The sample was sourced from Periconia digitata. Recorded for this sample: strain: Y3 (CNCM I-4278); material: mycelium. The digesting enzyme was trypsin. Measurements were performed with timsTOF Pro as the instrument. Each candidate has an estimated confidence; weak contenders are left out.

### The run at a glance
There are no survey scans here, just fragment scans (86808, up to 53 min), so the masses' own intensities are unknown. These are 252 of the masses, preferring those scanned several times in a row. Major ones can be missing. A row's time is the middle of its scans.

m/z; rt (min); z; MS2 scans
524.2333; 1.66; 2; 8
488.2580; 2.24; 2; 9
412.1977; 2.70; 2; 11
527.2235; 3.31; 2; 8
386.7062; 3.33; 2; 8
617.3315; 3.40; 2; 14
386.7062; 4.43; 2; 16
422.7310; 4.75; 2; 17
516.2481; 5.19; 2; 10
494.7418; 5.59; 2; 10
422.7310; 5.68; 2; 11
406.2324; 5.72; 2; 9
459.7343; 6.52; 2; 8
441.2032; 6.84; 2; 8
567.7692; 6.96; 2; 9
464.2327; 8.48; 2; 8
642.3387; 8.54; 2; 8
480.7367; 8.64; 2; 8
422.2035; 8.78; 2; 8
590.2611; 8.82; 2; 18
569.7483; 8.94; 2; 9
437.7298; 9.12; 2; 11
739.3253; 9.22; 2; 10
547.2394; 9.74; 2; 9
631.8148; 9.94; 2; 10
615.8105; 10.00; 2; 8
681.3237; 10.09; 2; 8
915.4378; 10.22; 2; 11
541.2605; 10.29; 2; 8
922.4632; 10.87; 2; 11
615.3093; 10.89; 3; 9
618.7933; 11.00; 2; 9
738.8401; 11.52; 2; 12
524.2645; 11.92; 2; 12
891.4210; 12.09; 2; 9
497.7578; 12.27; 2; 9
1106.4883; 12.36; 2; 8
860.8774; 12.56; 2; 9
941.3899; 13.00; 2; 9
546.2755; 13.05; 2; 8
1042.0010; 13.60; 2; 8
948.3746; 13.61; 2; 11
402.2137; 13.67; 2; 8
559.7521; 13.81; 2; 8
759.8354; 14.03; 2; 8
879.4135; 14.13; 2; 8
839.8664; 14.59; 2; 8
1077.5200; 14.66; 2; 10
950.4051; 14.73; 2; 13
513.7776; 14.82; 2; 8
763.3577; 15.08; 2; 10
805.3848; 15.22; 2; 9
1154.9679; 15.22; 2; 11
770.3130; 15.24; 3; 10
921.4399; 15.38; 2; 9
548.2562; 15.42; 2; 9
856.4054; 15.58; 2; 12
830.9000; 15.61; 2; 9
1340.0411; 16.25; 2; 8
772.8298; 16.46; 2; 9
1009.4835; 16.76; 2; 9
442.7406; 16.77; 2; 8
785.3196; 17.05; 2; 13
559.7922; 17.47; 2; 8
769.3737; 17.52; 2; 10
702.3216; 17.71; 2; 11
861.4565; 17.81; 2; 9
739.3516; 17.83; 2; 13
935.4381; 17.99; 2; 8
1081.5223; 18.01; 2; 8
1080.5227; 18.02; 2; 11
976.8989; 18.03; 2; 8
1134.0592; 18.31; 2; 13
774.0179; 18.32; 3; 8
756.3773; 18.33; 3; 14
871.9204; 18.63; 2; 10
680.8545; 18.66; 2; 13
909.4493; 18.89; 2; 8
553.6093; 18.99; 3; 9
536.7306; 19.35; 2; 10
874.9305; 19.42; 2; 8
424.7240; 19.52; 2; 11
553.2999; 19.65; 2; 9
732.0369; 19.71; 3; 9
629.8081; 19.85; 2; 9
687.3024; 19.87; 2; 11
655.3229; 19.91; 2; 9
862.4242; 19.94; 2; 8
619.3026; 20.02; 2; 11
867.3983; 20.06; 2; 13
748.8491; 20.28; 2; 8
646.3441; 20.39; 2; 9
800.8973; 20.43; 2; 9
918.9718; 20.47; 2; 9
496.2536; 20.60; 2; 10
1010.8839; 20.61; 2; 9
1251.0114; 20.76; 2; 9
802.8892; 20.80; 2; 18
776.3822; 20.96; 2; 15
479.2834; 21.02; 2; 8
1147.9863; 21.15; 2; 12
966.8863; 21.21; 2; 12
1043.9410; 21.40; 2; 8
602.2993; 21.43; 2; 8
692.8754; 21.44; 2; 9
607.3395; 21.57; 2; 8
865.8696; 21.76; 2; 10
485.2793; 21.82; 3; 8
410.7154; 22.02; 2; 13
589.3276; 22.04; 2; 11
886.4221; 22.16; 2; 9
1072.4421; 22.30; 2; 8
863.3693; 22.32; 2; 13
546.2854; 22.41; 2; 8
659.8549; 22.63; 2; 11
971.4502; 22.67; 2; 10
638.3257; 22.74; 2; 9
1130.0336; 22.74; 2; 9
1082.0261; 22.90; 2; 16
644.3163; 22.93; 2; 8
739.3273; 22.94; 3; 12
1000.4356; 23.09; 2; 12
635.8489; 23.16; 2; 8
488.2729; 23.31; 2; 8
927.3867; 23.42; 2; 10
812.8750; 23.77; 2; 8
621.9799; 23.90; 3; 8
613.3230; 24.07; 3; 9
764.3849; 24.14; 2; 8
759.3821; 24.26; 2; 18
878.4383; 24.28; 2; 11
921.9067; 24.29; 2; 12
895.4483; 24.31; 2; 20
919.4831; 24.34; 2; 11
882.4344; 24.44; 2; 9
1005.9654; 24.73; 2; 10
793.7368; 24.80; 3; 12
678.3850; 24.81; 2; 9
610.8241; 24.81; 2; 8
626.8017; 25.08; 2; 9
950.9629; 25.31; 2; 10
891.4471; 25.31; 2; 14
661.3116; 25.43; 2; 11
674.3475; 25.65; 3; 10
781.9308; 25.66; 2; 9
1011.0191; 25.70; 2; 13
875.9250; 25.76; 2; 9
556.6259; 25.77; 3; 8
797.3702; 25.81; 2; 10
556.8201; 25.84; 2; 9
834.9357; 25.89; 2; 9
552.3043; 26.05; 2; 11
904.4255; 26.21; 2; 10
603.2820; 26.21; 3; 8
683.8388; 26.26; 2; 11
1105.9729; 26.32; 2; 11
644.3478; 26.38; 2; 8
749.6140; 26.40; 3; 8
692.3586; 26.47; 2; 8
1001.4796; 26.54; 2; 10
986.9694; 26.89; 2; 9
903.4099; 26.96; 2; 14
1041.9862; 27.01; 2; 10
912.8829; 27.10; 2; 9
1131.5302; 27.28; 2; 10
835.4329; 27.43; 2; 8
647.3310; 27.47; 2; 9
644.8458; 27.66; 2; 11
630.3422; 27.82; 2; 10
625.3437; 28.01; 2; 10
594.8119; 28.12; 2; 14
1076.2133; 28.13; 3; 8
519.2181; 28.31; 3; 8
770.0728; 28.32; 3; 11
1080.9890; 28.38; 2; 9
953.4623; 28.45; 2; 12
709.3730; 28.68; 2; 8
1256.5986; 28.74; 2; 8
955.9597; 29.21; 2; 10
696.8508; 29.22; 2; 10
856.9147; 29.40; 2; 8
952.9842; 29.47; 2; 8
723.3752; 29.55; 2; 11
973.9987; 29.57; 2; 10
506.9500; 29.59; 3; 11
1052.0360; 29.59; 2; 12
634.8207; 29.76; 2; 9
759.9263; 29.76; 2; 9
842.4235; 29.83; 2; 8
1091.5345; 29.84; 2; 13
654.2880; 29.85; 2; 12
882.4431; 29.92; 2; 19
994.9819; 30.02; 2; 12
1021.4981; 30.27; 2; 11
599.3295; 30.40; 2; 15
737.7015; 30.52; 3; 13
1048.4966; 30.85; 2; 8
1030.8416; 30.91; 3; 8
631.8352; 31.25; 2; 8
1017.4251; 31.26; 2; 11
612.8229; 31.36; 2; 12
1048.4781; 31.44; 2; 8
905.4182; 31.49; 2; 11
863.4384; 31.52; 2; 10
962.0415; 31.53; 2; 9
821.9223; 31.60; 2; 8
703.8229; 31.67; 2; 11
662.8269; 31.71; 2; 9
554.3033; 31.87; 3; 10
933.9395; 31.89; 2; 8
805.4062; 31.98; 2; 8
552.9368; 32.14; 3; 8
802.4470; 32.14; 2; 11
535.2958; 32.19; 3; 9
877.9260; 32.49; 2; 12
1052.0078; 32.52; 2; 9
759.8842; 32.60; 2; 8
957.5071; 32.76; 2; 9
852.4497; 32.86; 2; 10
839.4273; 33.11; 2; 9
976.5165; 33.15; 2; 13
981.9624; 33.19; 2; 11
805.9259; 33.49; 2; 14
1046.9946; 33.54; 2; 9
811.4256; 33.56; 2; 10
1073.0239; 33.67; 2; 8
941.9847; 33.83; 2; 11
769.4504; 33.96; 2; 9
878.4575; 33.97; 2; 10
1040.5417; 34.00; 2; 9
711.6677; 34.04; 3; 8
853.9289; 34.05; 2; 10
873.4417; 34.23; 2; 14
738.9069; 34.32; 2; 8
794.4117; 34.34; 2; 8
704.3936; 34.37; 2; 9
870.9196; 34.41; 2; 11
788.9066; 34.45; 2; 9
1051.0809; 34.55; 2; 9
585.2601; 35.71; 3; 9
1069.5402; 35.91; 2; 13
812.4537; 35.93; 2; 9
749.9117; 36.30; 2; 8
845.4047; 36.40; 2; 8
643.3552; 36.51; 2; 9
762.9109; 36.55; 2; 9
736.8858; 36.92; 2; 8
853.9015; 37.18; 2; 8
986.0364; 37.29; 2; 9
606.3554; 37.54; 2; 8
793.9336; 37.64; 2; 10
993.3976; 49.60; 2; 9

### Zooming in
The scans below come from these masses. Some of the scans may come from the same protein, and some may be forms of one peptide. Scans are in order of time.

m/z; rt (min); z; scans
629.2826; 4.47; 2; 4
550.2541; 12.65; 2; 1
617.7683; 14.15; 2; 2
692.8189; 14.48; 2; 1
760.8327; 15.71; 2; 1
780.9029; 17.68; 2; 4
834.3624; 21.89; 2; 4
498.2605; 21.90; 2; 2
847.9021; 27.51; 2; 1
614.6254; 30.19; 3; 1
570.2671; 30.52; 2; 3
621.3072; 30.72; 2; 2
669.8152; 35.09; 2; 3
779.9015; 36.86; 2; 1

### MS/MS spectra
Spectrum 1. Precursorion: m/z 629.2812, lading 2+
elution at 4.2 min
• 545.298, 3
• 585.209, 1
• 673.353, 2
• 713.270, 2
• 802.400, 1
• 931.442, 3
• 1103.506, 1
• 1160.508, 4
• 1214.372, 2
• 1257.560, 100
Interpreted peaks: 545.298 = y5, 673.353 = y6, 802.400 = y7, 931.442 = y8, 1103.506 = y10, 1160.508 = y11, 585.209 = b6, 713.270 = b7, 1257.560 = precursor
Putative peptide: PGGDEEQPTATR (very likely)

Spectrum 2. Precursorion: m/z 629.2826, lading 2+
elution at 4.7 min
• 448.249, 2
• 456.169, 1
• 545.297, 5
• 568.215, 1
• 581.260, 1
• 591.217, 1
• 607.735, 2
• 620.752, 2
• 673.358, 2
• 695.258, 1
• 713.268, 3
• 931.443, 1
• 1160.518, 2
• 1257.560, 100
The same precursor as scan 1. The peaks in common include that scan's b7, y5, y6, y8 and y11.
Interpreted peaks: 448.249 = y4, 545.297 = y5, 673.358 = y6, 931.443 = y8, 1160.518 = y11, 456.169 = b5, 713.268 = b7, 695.258 = b7-H2O, 1257.560 = precursor
Putative peptide: PGGDEEQPTATR (very likely)

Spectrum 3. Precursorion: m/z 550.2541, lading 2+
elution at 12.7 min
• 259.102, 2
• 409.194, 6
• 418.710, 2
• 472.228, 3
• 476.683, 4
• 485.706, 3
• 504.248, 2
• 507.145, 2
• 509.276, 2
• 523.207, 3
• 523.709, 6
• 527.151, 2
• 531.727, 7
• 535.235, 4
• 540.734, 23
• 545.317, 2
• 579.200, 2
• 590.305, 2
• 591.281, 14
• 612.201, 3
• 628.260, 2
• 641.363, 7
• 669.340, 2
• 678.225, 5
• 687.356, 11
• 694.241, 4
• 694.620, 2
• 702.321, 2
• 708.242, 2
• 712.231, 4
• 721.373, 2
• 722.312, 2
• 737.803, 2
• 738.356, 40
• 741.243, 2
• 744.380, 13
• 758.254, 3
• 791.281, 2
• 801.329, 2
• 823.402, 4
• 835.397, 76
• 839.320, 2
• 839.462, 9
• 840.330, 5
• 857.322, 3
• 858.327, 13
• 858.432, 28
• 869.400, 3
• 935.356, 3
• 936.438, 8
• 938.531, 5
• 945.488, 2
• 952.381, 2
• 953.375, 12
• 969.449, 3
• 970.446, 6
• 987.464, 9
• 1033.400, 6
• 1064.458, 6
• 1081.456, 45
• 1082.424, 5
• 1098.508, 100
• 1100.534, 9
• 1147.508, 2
Interpreted peaks: 504.248 = y5, 591.281 = y6, 738.356 = y7, 835.397 = y8, 936.438 = y9, 409.194 = y8-H2O(2+), 722.312 = b7-H2O
Putative peptide: YTPFSGSGQR (likely)

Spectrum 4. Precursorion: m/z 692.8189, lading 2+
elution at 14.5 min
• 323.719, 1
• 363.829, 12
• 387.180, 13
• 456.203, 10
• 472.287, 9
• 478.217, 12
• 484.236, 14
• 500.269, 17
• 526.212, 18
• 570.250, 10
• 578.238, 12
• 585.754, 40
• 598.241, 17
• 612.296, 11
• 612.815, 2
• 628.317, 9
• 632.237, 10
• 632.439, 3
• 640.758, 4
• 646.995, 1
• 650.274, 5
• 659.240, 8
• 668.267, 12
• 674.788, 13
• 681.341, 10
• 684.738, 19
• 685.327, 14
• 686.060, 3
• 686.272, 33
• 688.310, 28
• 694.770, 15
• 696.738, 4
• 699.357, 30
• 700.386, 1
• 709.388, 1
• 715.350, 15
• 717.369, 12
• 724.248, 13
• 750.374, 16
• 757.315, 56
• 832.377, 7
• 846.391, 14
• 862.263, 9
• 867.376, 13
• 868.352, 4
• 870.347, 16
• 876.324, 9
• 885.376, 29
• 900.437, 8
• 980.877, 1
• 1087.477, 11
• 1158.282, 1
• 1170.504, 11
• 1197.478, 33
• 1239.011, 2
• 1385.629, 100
Interpreted peaks: 686.272 = y8, 757.315 = y9, 885.376 = y10, 1170.504 = y13, 585.754 = y13(2+), 387.180 = b4, 500.269 = b5, 628.317 = b6, 699.357 = b7, 900.437 = b10, 668.267 = y8-H2O, 867.376 = y10-H2O, 868.352 = y10-NH3, 681.341 = b7-H2O
Putative peptide: TLGDLQASGGGSQGH (very likely)

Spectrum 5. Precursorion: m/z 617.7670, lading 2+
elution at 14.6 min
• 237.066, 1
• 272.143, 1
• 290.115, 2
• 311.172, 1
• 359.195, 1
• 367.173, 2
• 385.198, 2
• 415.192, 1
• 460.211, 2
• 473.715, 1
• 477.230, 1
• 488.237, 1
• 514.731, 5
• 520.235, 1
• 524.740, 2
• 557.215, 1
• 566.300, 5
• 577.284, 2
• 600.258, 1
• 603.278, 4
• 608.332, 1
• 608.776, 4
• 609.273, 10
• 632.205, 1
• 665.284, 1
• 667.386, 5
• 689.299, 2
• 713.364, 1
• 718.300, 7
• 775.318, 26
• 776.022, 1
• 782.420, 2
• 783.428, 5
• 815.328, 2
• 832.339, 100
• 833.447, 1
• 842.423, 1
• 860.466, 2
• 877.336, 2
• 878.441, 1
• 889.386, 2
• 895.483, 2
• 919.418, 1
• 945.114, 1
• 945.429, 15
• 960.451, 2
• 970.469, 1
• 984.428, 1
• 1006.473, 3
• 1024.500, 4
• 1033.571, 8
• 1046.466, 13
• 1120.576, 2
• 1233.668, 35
Interpreted peaks: 488.237 = y4, 603.278 = y5, 718.300 = y6, 775.318 = y7, 832.339 = y8, 945.429 = y9, 1046.466 = y10, 290.115 = b3, 815.328 = y8-NH3, 514.731 = y10-H2O(2+), 385.198 = b4-H2O, 608.776 = precursor-H2O(2+)
Putative peptide: GMTLGGDDEPSR (near certain)

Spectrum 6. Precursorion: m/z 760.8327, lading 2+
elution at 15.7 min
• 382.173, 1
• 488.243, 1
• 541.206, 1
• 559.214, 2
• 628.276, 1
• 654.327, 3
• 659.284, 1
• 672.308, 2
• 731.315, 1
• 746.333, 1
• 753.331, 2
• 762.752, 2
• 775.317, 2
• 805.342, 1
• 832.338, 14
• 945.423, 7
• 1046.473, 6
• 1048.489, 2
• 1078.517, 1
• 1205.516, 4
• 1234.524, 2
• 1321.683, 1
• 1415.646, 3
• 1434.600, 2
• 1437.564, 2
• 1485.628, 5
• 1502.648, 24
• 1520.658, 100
Against scan 5, this peptide measures about 286.13 Da heavier. Shared peaks include that scan's y4, y7, y8, y9 and y10.
Interpreted peaks: 488.243 = y4, 775.317 = y7, 832.338 = y8, 945.423 = y9, 1046.473 = y10, 1234.524 = y12, 659.284 = y13-H2O(2+), 559.214 = b6-NH3, 1520.658 = precursor
Putative peptide: QGTGMTLGGDDEPSR (very likely)

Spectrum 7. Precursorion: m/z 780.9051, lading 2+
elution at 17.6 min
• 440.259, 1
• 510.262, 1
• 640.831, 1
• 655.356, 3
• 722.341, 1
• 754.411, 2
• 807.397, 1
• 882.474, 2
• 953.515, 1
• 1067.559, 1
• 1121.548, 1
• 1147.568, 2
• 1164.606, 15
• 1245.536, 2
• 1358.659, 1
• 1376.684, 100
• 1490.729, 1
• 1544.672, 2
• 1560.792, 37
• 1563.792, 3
Interpreted peaks: 440.259 = y4, 655.356 = y6, 754.411 = y7, 882.474 = y8, 953.515 = y9, 1067.559 = y10, 1164.606 = y11, 1376.684 = y13, 807.397 = b8, 1121.548 = b11, 1147.568 = y11-NH3, 1358.659 = y13-H2O, 510.262 = internal PNAQV
Putative peptide: AIPDPNAQVSQPAPR (near certain)

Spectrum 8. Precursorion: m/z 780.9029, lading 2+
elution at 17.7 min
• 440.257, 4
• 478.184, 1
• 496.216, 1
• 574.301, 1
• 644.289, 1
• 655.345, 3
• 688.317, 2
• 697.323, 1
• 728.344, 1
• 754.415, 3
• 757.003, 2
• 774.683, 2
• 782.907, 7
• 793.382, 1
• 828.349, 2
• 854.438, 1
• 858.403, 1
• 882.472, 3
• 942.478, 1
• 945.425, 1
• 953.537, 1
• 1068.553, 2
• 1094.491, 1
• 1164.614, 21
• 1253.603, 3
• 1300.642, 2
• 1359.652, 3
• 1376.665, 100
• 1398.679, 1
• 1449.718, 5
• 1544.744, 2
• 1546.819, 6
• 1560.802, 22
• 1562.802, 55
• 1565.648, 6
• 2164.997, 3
Same precursor as scan 7 and at about the same time. The peaks in common include scan 7's y4, y6, y7, y8, y11 and y13.
Interpreted peaks: 440.257 = y4, 655.345 = y6, 754.415 = y7, 882.472 = y8, 1164.614 = y11, 1376.665 = y13, 1359.652 = y13-NH3, 1560.802 = precursor
Putative peptide: AIPDPNAQVSQPAPR (very likely)

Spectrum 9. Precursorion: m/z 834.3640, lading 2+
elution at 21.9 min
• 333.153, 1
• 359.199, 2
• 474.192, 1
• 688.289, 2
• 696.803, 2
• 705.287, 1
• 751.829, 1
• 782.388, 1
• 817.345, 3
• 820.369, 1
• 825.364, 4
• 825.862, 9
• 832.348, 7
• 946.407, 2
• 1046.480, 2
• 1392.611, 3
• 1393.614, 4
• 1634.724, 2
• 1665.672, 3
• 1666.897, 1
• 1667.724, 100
Interpreted peaks: 359.199 = y3, 832.348 = y8, 1046.480 = y10, 1392.611 = y14, 696.803 = y14(2+), 333.153 = b3, 688.289 = y14-NH3(2+), 751.829 = y15-H2O(2+), 474.192 = b5-NH3, 825.364 = precursor-H2O(2+), 825.862 = precursor-NH3(2+), 1667.724 = precursor, 1393.614 = y14 M+1
Putative peptide: FQGTGMTLGGDDEPSR (very likely)

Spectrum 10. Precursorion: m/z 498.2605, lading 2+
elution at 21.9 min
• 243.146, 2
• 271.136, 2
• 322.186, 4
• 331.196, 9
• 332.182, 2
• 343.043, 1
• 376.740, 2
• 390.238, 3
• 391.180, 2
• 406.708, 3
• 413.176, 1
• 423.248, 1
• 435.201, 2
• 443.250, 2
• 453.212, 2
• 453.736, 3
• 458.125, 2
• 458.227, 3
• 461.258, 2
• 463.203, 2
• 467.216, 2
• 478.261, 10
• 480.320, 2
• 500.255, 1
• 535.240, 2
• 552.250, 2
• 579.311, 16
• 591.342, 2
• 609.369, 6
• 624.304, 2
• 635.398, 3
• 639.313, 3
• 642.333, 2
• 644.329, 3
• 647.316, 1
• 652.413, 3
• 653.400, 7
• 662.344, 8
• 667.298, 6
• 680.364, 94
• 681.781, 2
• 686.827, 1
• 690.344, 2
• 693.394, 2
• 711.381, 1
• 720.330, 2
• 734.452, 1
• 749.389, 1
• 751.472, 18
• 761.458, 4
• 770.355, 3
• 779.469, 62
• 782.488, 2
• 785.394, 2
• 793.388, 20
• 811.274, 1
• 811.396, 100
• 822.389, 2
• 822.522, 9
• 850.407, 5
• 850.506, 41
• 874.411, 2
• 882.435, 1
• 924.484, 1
Interpreted peaks: 331.196 = y3, 478.261 = y4, 579.311 = y5, 680.364 = y6, 811.396 = y7, 924.484 = y8, 662.344 = y6-H2O, 793.388 = y7-H2O, 453.736 = y8-H2O(2+), 500.255 = b5-H2O, 647.316 = b6-H2O
Putative peptide: ALMTTFPSK (near certain)

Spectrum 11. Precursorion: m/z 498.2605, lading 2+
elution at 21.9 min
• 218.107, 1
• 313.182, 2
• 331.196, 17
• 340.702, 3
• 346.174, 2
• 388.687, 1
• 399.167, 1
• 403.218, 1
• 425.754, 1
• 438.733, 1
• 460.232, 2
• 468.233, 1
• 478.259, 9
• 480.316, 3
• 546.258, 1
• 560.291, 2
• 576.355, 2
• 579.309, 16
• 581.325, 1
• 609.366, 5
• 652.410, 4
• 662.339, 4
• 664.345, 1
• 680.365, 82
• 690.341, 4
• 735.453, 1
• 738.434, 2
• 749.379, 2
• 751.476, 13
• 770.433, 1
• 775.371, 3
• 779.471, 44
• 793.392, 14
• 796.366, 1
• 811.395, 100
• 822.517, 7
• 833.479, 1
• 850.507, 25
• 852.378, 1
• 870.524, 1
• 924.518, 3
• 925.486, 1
The same precursor as scan 10 and at about the same time. The peaks in common include scan 10's y3, y4, y5, y6 and y7.
Interpreted peaks: 331.196 = y3, 478.259 = y4, 579.309 = y5, 680.365 = y6, 811.395 = y7, 313.182 = y3-H2O, 662.339 = y6-H2O, 793.392 = y7-H2O, 346.174 = internal LMT
Putative peptide: ALMTTFPSK (near certain)

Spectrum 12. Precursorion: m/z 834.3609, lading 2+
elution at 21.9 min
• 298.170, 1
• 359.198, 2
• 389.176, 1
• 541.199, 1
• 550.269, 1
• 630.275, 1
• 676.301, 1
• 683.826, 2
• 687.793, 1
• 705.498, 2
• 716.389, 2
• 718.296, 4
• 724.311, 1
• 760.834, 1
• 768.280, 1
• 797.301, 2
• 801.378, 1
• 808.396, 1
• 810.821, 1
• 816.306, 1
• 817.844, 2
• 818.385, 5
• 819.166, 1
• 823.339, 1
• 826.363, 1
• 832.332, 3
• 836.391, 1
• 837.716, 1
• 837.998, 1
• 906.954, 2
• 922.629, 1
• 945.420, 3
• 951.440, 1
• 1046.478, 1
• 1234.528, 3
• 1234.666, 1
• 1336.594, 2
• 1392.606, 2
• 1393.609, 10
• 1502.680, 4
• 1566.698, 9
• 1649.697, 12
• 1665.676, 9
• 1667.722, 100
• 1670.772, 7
The same precursor as scan 9 and at about the same time. Recurring here: that scan's y3, y8, y10 and y14.
Interpreted peaks: 359.198 = y3, 718.296 = y6, 832.332 = y8, 945.420 = y9, 1046.478 = y10, 1234.528 = y12, 1392.606 = y14, 760.834 = y15(2+), 836.391 = b8, 687.793 = y14-H2O(2+), 1502.680 = y15-H2O, 818.385 = b8-H2O, 808.396 = a8, 1667.722 = precursor
Putative peptide: FQGTGMTLGGDDEPSR (very likely)

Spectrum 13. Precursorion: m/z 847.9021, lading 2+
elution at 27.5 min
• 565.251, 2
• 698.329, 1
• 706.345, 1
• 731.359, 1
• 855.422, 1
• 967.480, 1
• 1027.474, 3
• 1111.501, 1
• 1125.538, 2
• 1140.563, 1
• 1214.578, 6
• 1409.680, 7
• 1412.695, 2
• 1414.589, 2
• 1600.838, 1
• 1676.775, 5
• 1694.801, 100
Interpreted peaks: 855.422 = y7, 1027.474 = y9, 1140.563 = y10, 731.359 = y13-H2O(2+)
Putative peptide: NTTHTIGDVYGFVDR (toss-up)

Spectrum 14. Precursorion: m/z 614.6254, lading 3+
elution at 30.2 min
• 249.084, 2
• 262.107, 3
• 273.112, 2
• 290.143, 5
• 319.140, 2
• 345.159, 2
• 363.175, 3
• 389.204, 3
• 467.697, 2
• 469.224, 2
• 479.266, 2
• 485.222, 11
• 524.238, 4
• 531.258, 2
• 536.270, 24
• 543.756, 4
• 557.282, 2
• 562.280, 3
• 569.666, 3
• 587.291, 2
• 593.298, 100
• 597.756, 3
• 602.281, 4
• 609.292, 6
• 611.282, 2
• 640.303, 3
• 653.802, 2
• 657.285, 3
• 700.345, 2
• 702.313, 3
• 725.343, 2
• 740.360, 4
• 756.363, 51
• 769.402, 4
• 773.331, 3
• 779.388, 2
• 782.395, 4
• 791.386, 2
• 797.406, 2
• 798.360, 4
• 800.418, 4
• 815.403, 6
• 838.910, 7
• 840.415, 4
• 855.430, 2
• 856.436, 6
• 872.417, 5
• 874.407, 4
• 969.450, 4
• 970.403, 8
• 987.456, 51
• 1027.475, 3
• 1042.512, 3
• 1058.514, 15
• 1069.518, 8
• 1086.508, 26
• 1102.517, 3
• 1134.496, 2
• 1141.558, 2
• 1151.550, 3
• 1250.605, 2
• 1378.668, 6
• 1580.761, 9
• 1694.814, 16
Interpreted peaks: 290.143 = y2, 389.204 = y3, 536.270 = y4, 593.298 = y5, 756.363 = y6, 855.430 = y7, 1027.475 = y9, 1378.668 = y12, 740.360 = y13(2+), 1580.761 = y14, 1694.814 = y15, 702.313 = b6, 815.403 = b7, 872.417 = b8, 987.456 = b9, 1086.508 = b10, 543.756 = b10(2+), 653.802 = b12(2+), 273.112 = y2-NH3, 562.280 = y10-NH3(2+), 838.910 = y15-H2O(2+), 345.159 = b3-H2O, 798.360 = b7-NH3, 969.450 = b9-H2O, 970.403 = b9-NH3, 485.222 = b9-H2O(2+), 1058.514 = a10
Putative peptide: FNTTHTIGDVYGFVDR (near certain)

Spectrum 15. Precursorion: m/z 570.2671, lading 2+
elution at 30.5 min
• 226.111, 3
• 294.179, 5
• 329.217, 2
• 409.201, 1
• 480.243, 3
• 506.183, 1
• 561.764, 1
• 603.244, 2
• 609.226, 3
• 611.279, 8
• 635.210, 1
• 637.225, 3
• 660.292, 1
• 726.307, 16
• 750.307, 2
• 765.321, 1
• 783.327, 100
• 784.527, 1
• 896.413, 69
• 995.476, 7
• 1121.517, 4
Interpreted peaks: 294.179 = y2, 409.201 = y3, 480.243 = y4, 611.279 = y5, 726.307 = y6, 783.327 = y7, 896.413 = y8, 995.476 = y9, 660.292 = b7, 765.321 = y7-H2O
Putative peptide: GSVLGDMADFK (near certain)

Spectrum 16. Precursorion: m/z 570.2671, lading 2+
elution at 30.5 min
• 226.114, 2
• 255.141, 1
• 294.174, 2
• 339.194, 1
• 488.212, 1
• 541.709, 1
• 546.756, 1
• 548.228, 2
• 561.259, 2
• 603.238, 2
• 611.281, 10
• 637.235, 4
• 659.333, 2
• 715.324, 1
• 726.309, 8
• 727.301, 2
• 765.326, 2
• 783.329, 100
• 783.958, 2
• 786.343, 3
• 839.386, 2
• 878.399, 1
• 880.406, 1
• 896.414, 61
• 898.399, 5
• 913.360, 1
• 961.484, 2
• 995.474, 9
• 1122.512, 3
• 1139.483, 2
Same precursor as scan 15 and at about the same time. Shared peaks include that scan's y5, y6, y7, y8 and y9.
Interpreted peaks: 611.281 = y5, 726.309 = y6, 783.329 = y7, 896.414 = y8, 995.474 = y9, 765.326 = y7-H2O, 878.399 = y8-H2O, 226.114 = b3-H2O, 561.259 = precursor-H2O(2+)
Putative peptide: GSVLGDMADFK (near certain)

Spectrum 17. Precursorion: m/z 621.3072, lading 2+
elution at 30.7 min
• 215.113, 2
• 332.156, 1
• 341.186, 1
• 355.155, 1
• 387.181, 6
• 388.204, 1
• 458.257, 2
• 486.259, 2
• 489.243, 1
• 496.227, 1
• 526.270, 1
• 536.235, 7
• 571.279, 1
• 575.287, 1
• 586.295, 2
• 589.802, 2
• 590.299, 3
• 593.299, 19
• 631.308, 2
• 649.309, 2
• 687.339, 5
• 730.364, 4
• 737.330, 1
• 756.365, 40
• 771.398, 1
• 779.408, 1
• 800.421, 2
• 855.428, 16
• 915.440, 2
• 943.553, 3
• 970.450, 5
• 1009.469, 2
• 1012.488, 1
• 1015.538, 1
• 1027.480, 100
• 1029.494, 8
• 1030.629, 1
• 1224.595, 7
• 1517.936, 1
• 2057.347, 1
Relative to scan 14, the neutral mass is about 600.25 Da lighter. Shared peaks include scan 14's y5, y6, y7 and y9. Shifted by that mass: that scan's b10 to 486.259 (b5 here).
Interpreted peaks: 593.299 = y5, 756.365 = y6, 855.428 = y7, 970.450 = y8, 1027.480 = y9, 387.181 = b4, 486.259 = b5, 649.309 = b6, 575.287 = y5-H2O, 1009.469 = y9-H2O, 631.308 = b6-H2O, 458.257 = a5
Putative peptide: TIGDVYGFVDR (near certain)

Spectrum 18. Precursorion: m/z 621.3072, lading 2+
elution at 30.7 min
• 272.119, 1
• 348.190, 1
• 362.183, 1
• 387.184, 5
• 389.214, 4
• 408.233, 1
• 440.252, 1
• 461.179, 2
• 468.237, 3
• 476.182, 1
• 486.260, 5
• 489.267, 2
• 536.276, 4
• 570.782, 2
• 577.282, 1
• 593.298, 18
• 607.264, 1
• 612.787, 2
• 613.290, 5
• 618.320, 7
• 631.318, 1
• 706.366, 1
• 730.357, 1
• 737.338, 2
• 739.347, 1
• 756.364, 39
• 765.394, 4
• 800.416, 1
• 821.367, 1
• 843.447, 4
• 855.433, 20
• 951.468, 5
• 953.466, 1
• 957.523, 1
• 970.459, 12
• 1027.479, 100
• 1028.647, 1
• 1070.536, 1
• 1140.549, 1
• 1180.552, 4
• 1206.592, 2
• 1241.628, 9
The same precursor as scan 17 and at about the same time. Shared peaks include scan 17's b4, b5, y5, y6, y7, y8 and y9.
Interpreted peaks: 389.214 = y3, 536.276 = y4, 593.298 = y5, 756.364 = y6, 855.433 = y7, 970.459 = y8, 1027.479 = y9, 1140.549 = y10, 570.782 = y10(2+), 387.184 = b4, 486.260 = b5, 739.347 = y6-NH3, 468.237 = b5-H2O, 631.318 = b6-H2O, 612.787 = precursor-NH3(2+)
Putative peptide: TIGDVYGFVDR (near certain)

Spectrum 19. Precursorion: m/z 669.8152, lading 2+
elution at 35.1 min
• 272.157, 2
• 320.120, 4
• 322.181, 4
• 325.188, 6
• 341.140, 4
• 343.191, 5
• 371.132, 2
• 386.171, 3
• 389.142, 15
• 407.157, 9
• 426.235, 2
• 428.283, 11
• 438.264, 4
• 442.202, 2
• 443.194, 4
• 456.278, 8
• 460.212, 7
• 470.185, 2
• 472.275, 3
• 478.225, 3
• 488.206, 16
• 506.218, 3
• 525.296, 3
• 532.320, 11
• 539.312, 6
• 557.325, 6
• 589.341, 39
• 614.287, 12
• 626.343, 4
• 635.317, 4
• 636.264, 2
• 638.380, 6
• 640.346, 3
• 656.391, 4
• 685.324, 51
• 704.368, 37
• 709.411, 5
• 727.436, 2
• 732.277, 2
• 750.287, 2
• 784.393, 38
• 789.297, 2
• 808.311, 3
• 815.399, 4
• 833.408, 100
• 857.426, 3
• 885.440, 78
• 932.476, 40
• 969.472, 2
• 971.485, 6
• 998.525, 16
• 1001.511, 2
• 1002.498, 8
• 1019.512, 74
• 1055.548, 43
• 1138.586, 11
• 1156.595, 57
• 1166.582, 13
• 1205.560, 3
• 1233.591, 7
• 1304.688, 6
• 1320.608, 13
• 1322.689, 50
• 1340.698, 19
Interpreted peaks: 322.181 = y2, 532.320 = y4, 589.341 = y5, 704.368 = y6, 833.408 = y7, 932.476 = y8, 1019.512 = y9, 1166.582 = y10, 320.120 = b3, 407.157 = b4, 506.218 = b5, 750.287 = b7, 815.399 = y7-H2O, 1001.511 = y9-H2O, 1002.498 = y9-NH3, 389.142 = b4-H2O, 488.206 = b5-H2O, 732.277 = b7-H2O, 789.297 = b8-H2O, 478.225 = a5
Putative peptide: DGFSVEDGPLFR (near certain)

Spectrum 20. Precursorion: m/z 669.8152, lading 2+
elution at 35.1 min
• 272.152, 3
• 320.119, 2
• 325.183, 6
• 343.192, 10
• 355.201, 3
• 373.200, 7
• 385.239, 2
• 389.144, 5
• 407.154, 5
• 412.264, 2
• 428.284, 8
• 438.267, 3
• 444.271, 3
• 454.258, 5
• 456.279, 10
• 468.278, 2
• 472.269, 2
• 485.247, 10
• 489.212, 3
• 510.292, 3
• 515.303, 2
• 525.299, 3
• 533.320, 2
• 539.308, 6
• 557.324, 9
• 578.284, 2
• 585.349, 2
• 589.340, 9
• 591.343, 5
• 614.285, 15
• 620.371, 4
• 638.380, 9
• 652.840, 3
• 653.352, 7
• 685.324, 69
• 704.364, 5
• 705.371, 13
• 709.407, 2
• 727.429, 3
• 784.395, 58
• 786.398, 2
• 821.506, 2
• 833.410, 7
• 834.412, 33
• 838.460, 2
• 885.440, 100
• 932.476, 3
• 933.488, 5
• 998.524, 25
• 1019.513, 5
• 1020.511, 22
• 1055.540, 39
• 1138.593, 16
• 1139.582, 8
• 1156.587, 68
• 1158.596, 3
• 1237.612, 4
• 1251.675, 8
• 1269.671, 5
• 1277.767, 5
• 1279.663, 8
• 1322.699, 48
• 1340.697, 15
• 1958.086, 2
Same precursor as scan 19 and at about the same time. The peaks in common include that scan's b3, b4, y5, y6, y7, y8 and y9.
Interpreted peaks: 589.340 = y5, 704.364 = y6, 833.410 = y7, 932.476 = y8, 1019.513 = y9, 320.119 = b3, 407.154 = b4, 515.303 = y4-NH3, 389.144 = b4-H2O
Putative peptide: DGFSVEDGPLFR (very likely)

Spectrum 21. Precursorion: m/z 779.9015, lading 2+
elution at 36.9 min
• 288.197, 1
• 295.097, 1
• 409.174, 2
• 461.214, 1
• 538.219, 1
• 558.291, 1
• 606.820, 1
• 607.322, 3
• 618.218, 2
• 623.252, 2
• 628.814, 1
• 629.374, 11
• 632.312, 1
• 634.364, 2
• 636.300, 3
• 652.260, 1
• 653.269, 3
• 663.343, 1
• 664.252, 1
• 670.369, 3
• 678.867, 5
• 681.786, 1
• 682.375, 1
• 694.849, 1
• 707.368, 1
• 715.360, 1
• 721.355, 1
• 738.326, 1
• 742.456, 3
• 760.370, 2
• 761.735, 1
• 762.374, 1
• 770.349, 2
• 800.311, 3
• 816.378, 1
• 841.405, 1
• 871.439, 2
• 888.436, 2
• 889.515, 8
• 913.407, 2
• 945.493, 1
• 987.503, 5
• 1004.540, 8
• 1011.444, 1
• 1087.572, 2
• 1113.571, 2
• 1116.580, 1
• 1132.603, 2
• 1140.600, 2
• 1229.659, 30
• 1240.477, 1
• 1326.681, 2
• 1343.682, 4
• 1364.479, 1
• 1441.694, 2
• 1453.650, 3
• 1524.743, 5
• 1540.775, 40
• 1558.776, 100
Interpreted peaks: 288.197 = y2, 629.374 = y5, 742.456 = y6, 889.515 = y7, 1004.540 = y8, 1132.603 = y9, 1229.659 = y10, 1343.682 = y11, 987.503 = y8-NH3, 558.291 = y9-NH3(2+), 606.820 = y10-NH3(2+), 1326.681 = y11-NH3, 663.343 = y11-H2O(2+), 707.368 = y12-NH3(2+), 409.174 = b4-H2O, 538.219 = b5-NH3, 652.260 = b6-H2O, 800.311 = b7-NH3, 913.407 = b8-NH3, 1558.776 = precursor
Putative peptide: QSNPQDFINNILR (near certain)

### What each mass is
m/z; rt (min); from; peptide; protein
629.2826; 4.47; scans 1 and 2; PGGDEEQPTATR; Uncharacterized protein (A0A9W4U757)
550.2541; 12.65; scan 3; YTPFSGSGQR (uncertain); Uncharacterized protein (A0A9W4U757), if the peptide is right
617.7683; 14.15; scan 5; GMTLGGDDEPSR; Uncharacterized protein (A0A9W4U757)
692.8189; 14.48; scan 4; TLGDLQASGGGSQGH; Uncharacterized protein (A0A9W4U757)
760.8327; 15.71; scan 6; QGTGMTLGGDDEPSR; Uncharacterized protein (A0A9W4U757)
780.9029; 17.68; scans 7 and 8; AIPDPNAQVSQPAPR; Uncharacterized protein (A0A9W4U757)
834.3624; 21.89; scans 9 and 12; FQGTGMTLGGDDEPSR; Uncharacterized protein (A0A9W4U757)
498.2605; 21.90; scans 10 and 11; ALMTTFPSK; Uncharacterized protein (A0A9W4U757)
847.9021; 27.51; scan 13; NTTHTIGDVYGFVDR (uncertain); Uncharacterized protein (A0A9W4U757), if the peptide is right
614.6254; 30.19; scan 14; FNTTHTIGDVYGFVDR; Uncharacterized protein (A0A9W4U757)
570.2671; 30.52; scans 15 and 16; GSVLGDMADFK; Uncharacterized protein (A0A9W4U757)
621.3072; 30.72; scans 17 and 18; TIGDVYGFVDR; Uncharacterized protein (A0A9W4U757)
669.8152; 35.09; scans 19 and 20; DGFSVEDGPLFR; Uncharacterized protein (A0A9W4U757)
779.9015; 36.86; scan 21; QSNPQDFINNILR; Uncharacterized protein (A0A9W4U757)

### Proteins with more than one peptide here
- Scans 1, 2, 4, 5, 6, 7, 8, 9, 10, 11, 12, 14, 15, 16, 17, 18, 19, 20 and 21: 12 peptides of Uncharacterized protein (PDIGIT_LOCUS2632, A0A9W4U757). These scans cover residues 117-131, 166-178, 187-229, 239-250, 370-385, 396-404 and 410-420 of its 430 residues. Scans 3 and 13 may belong here too.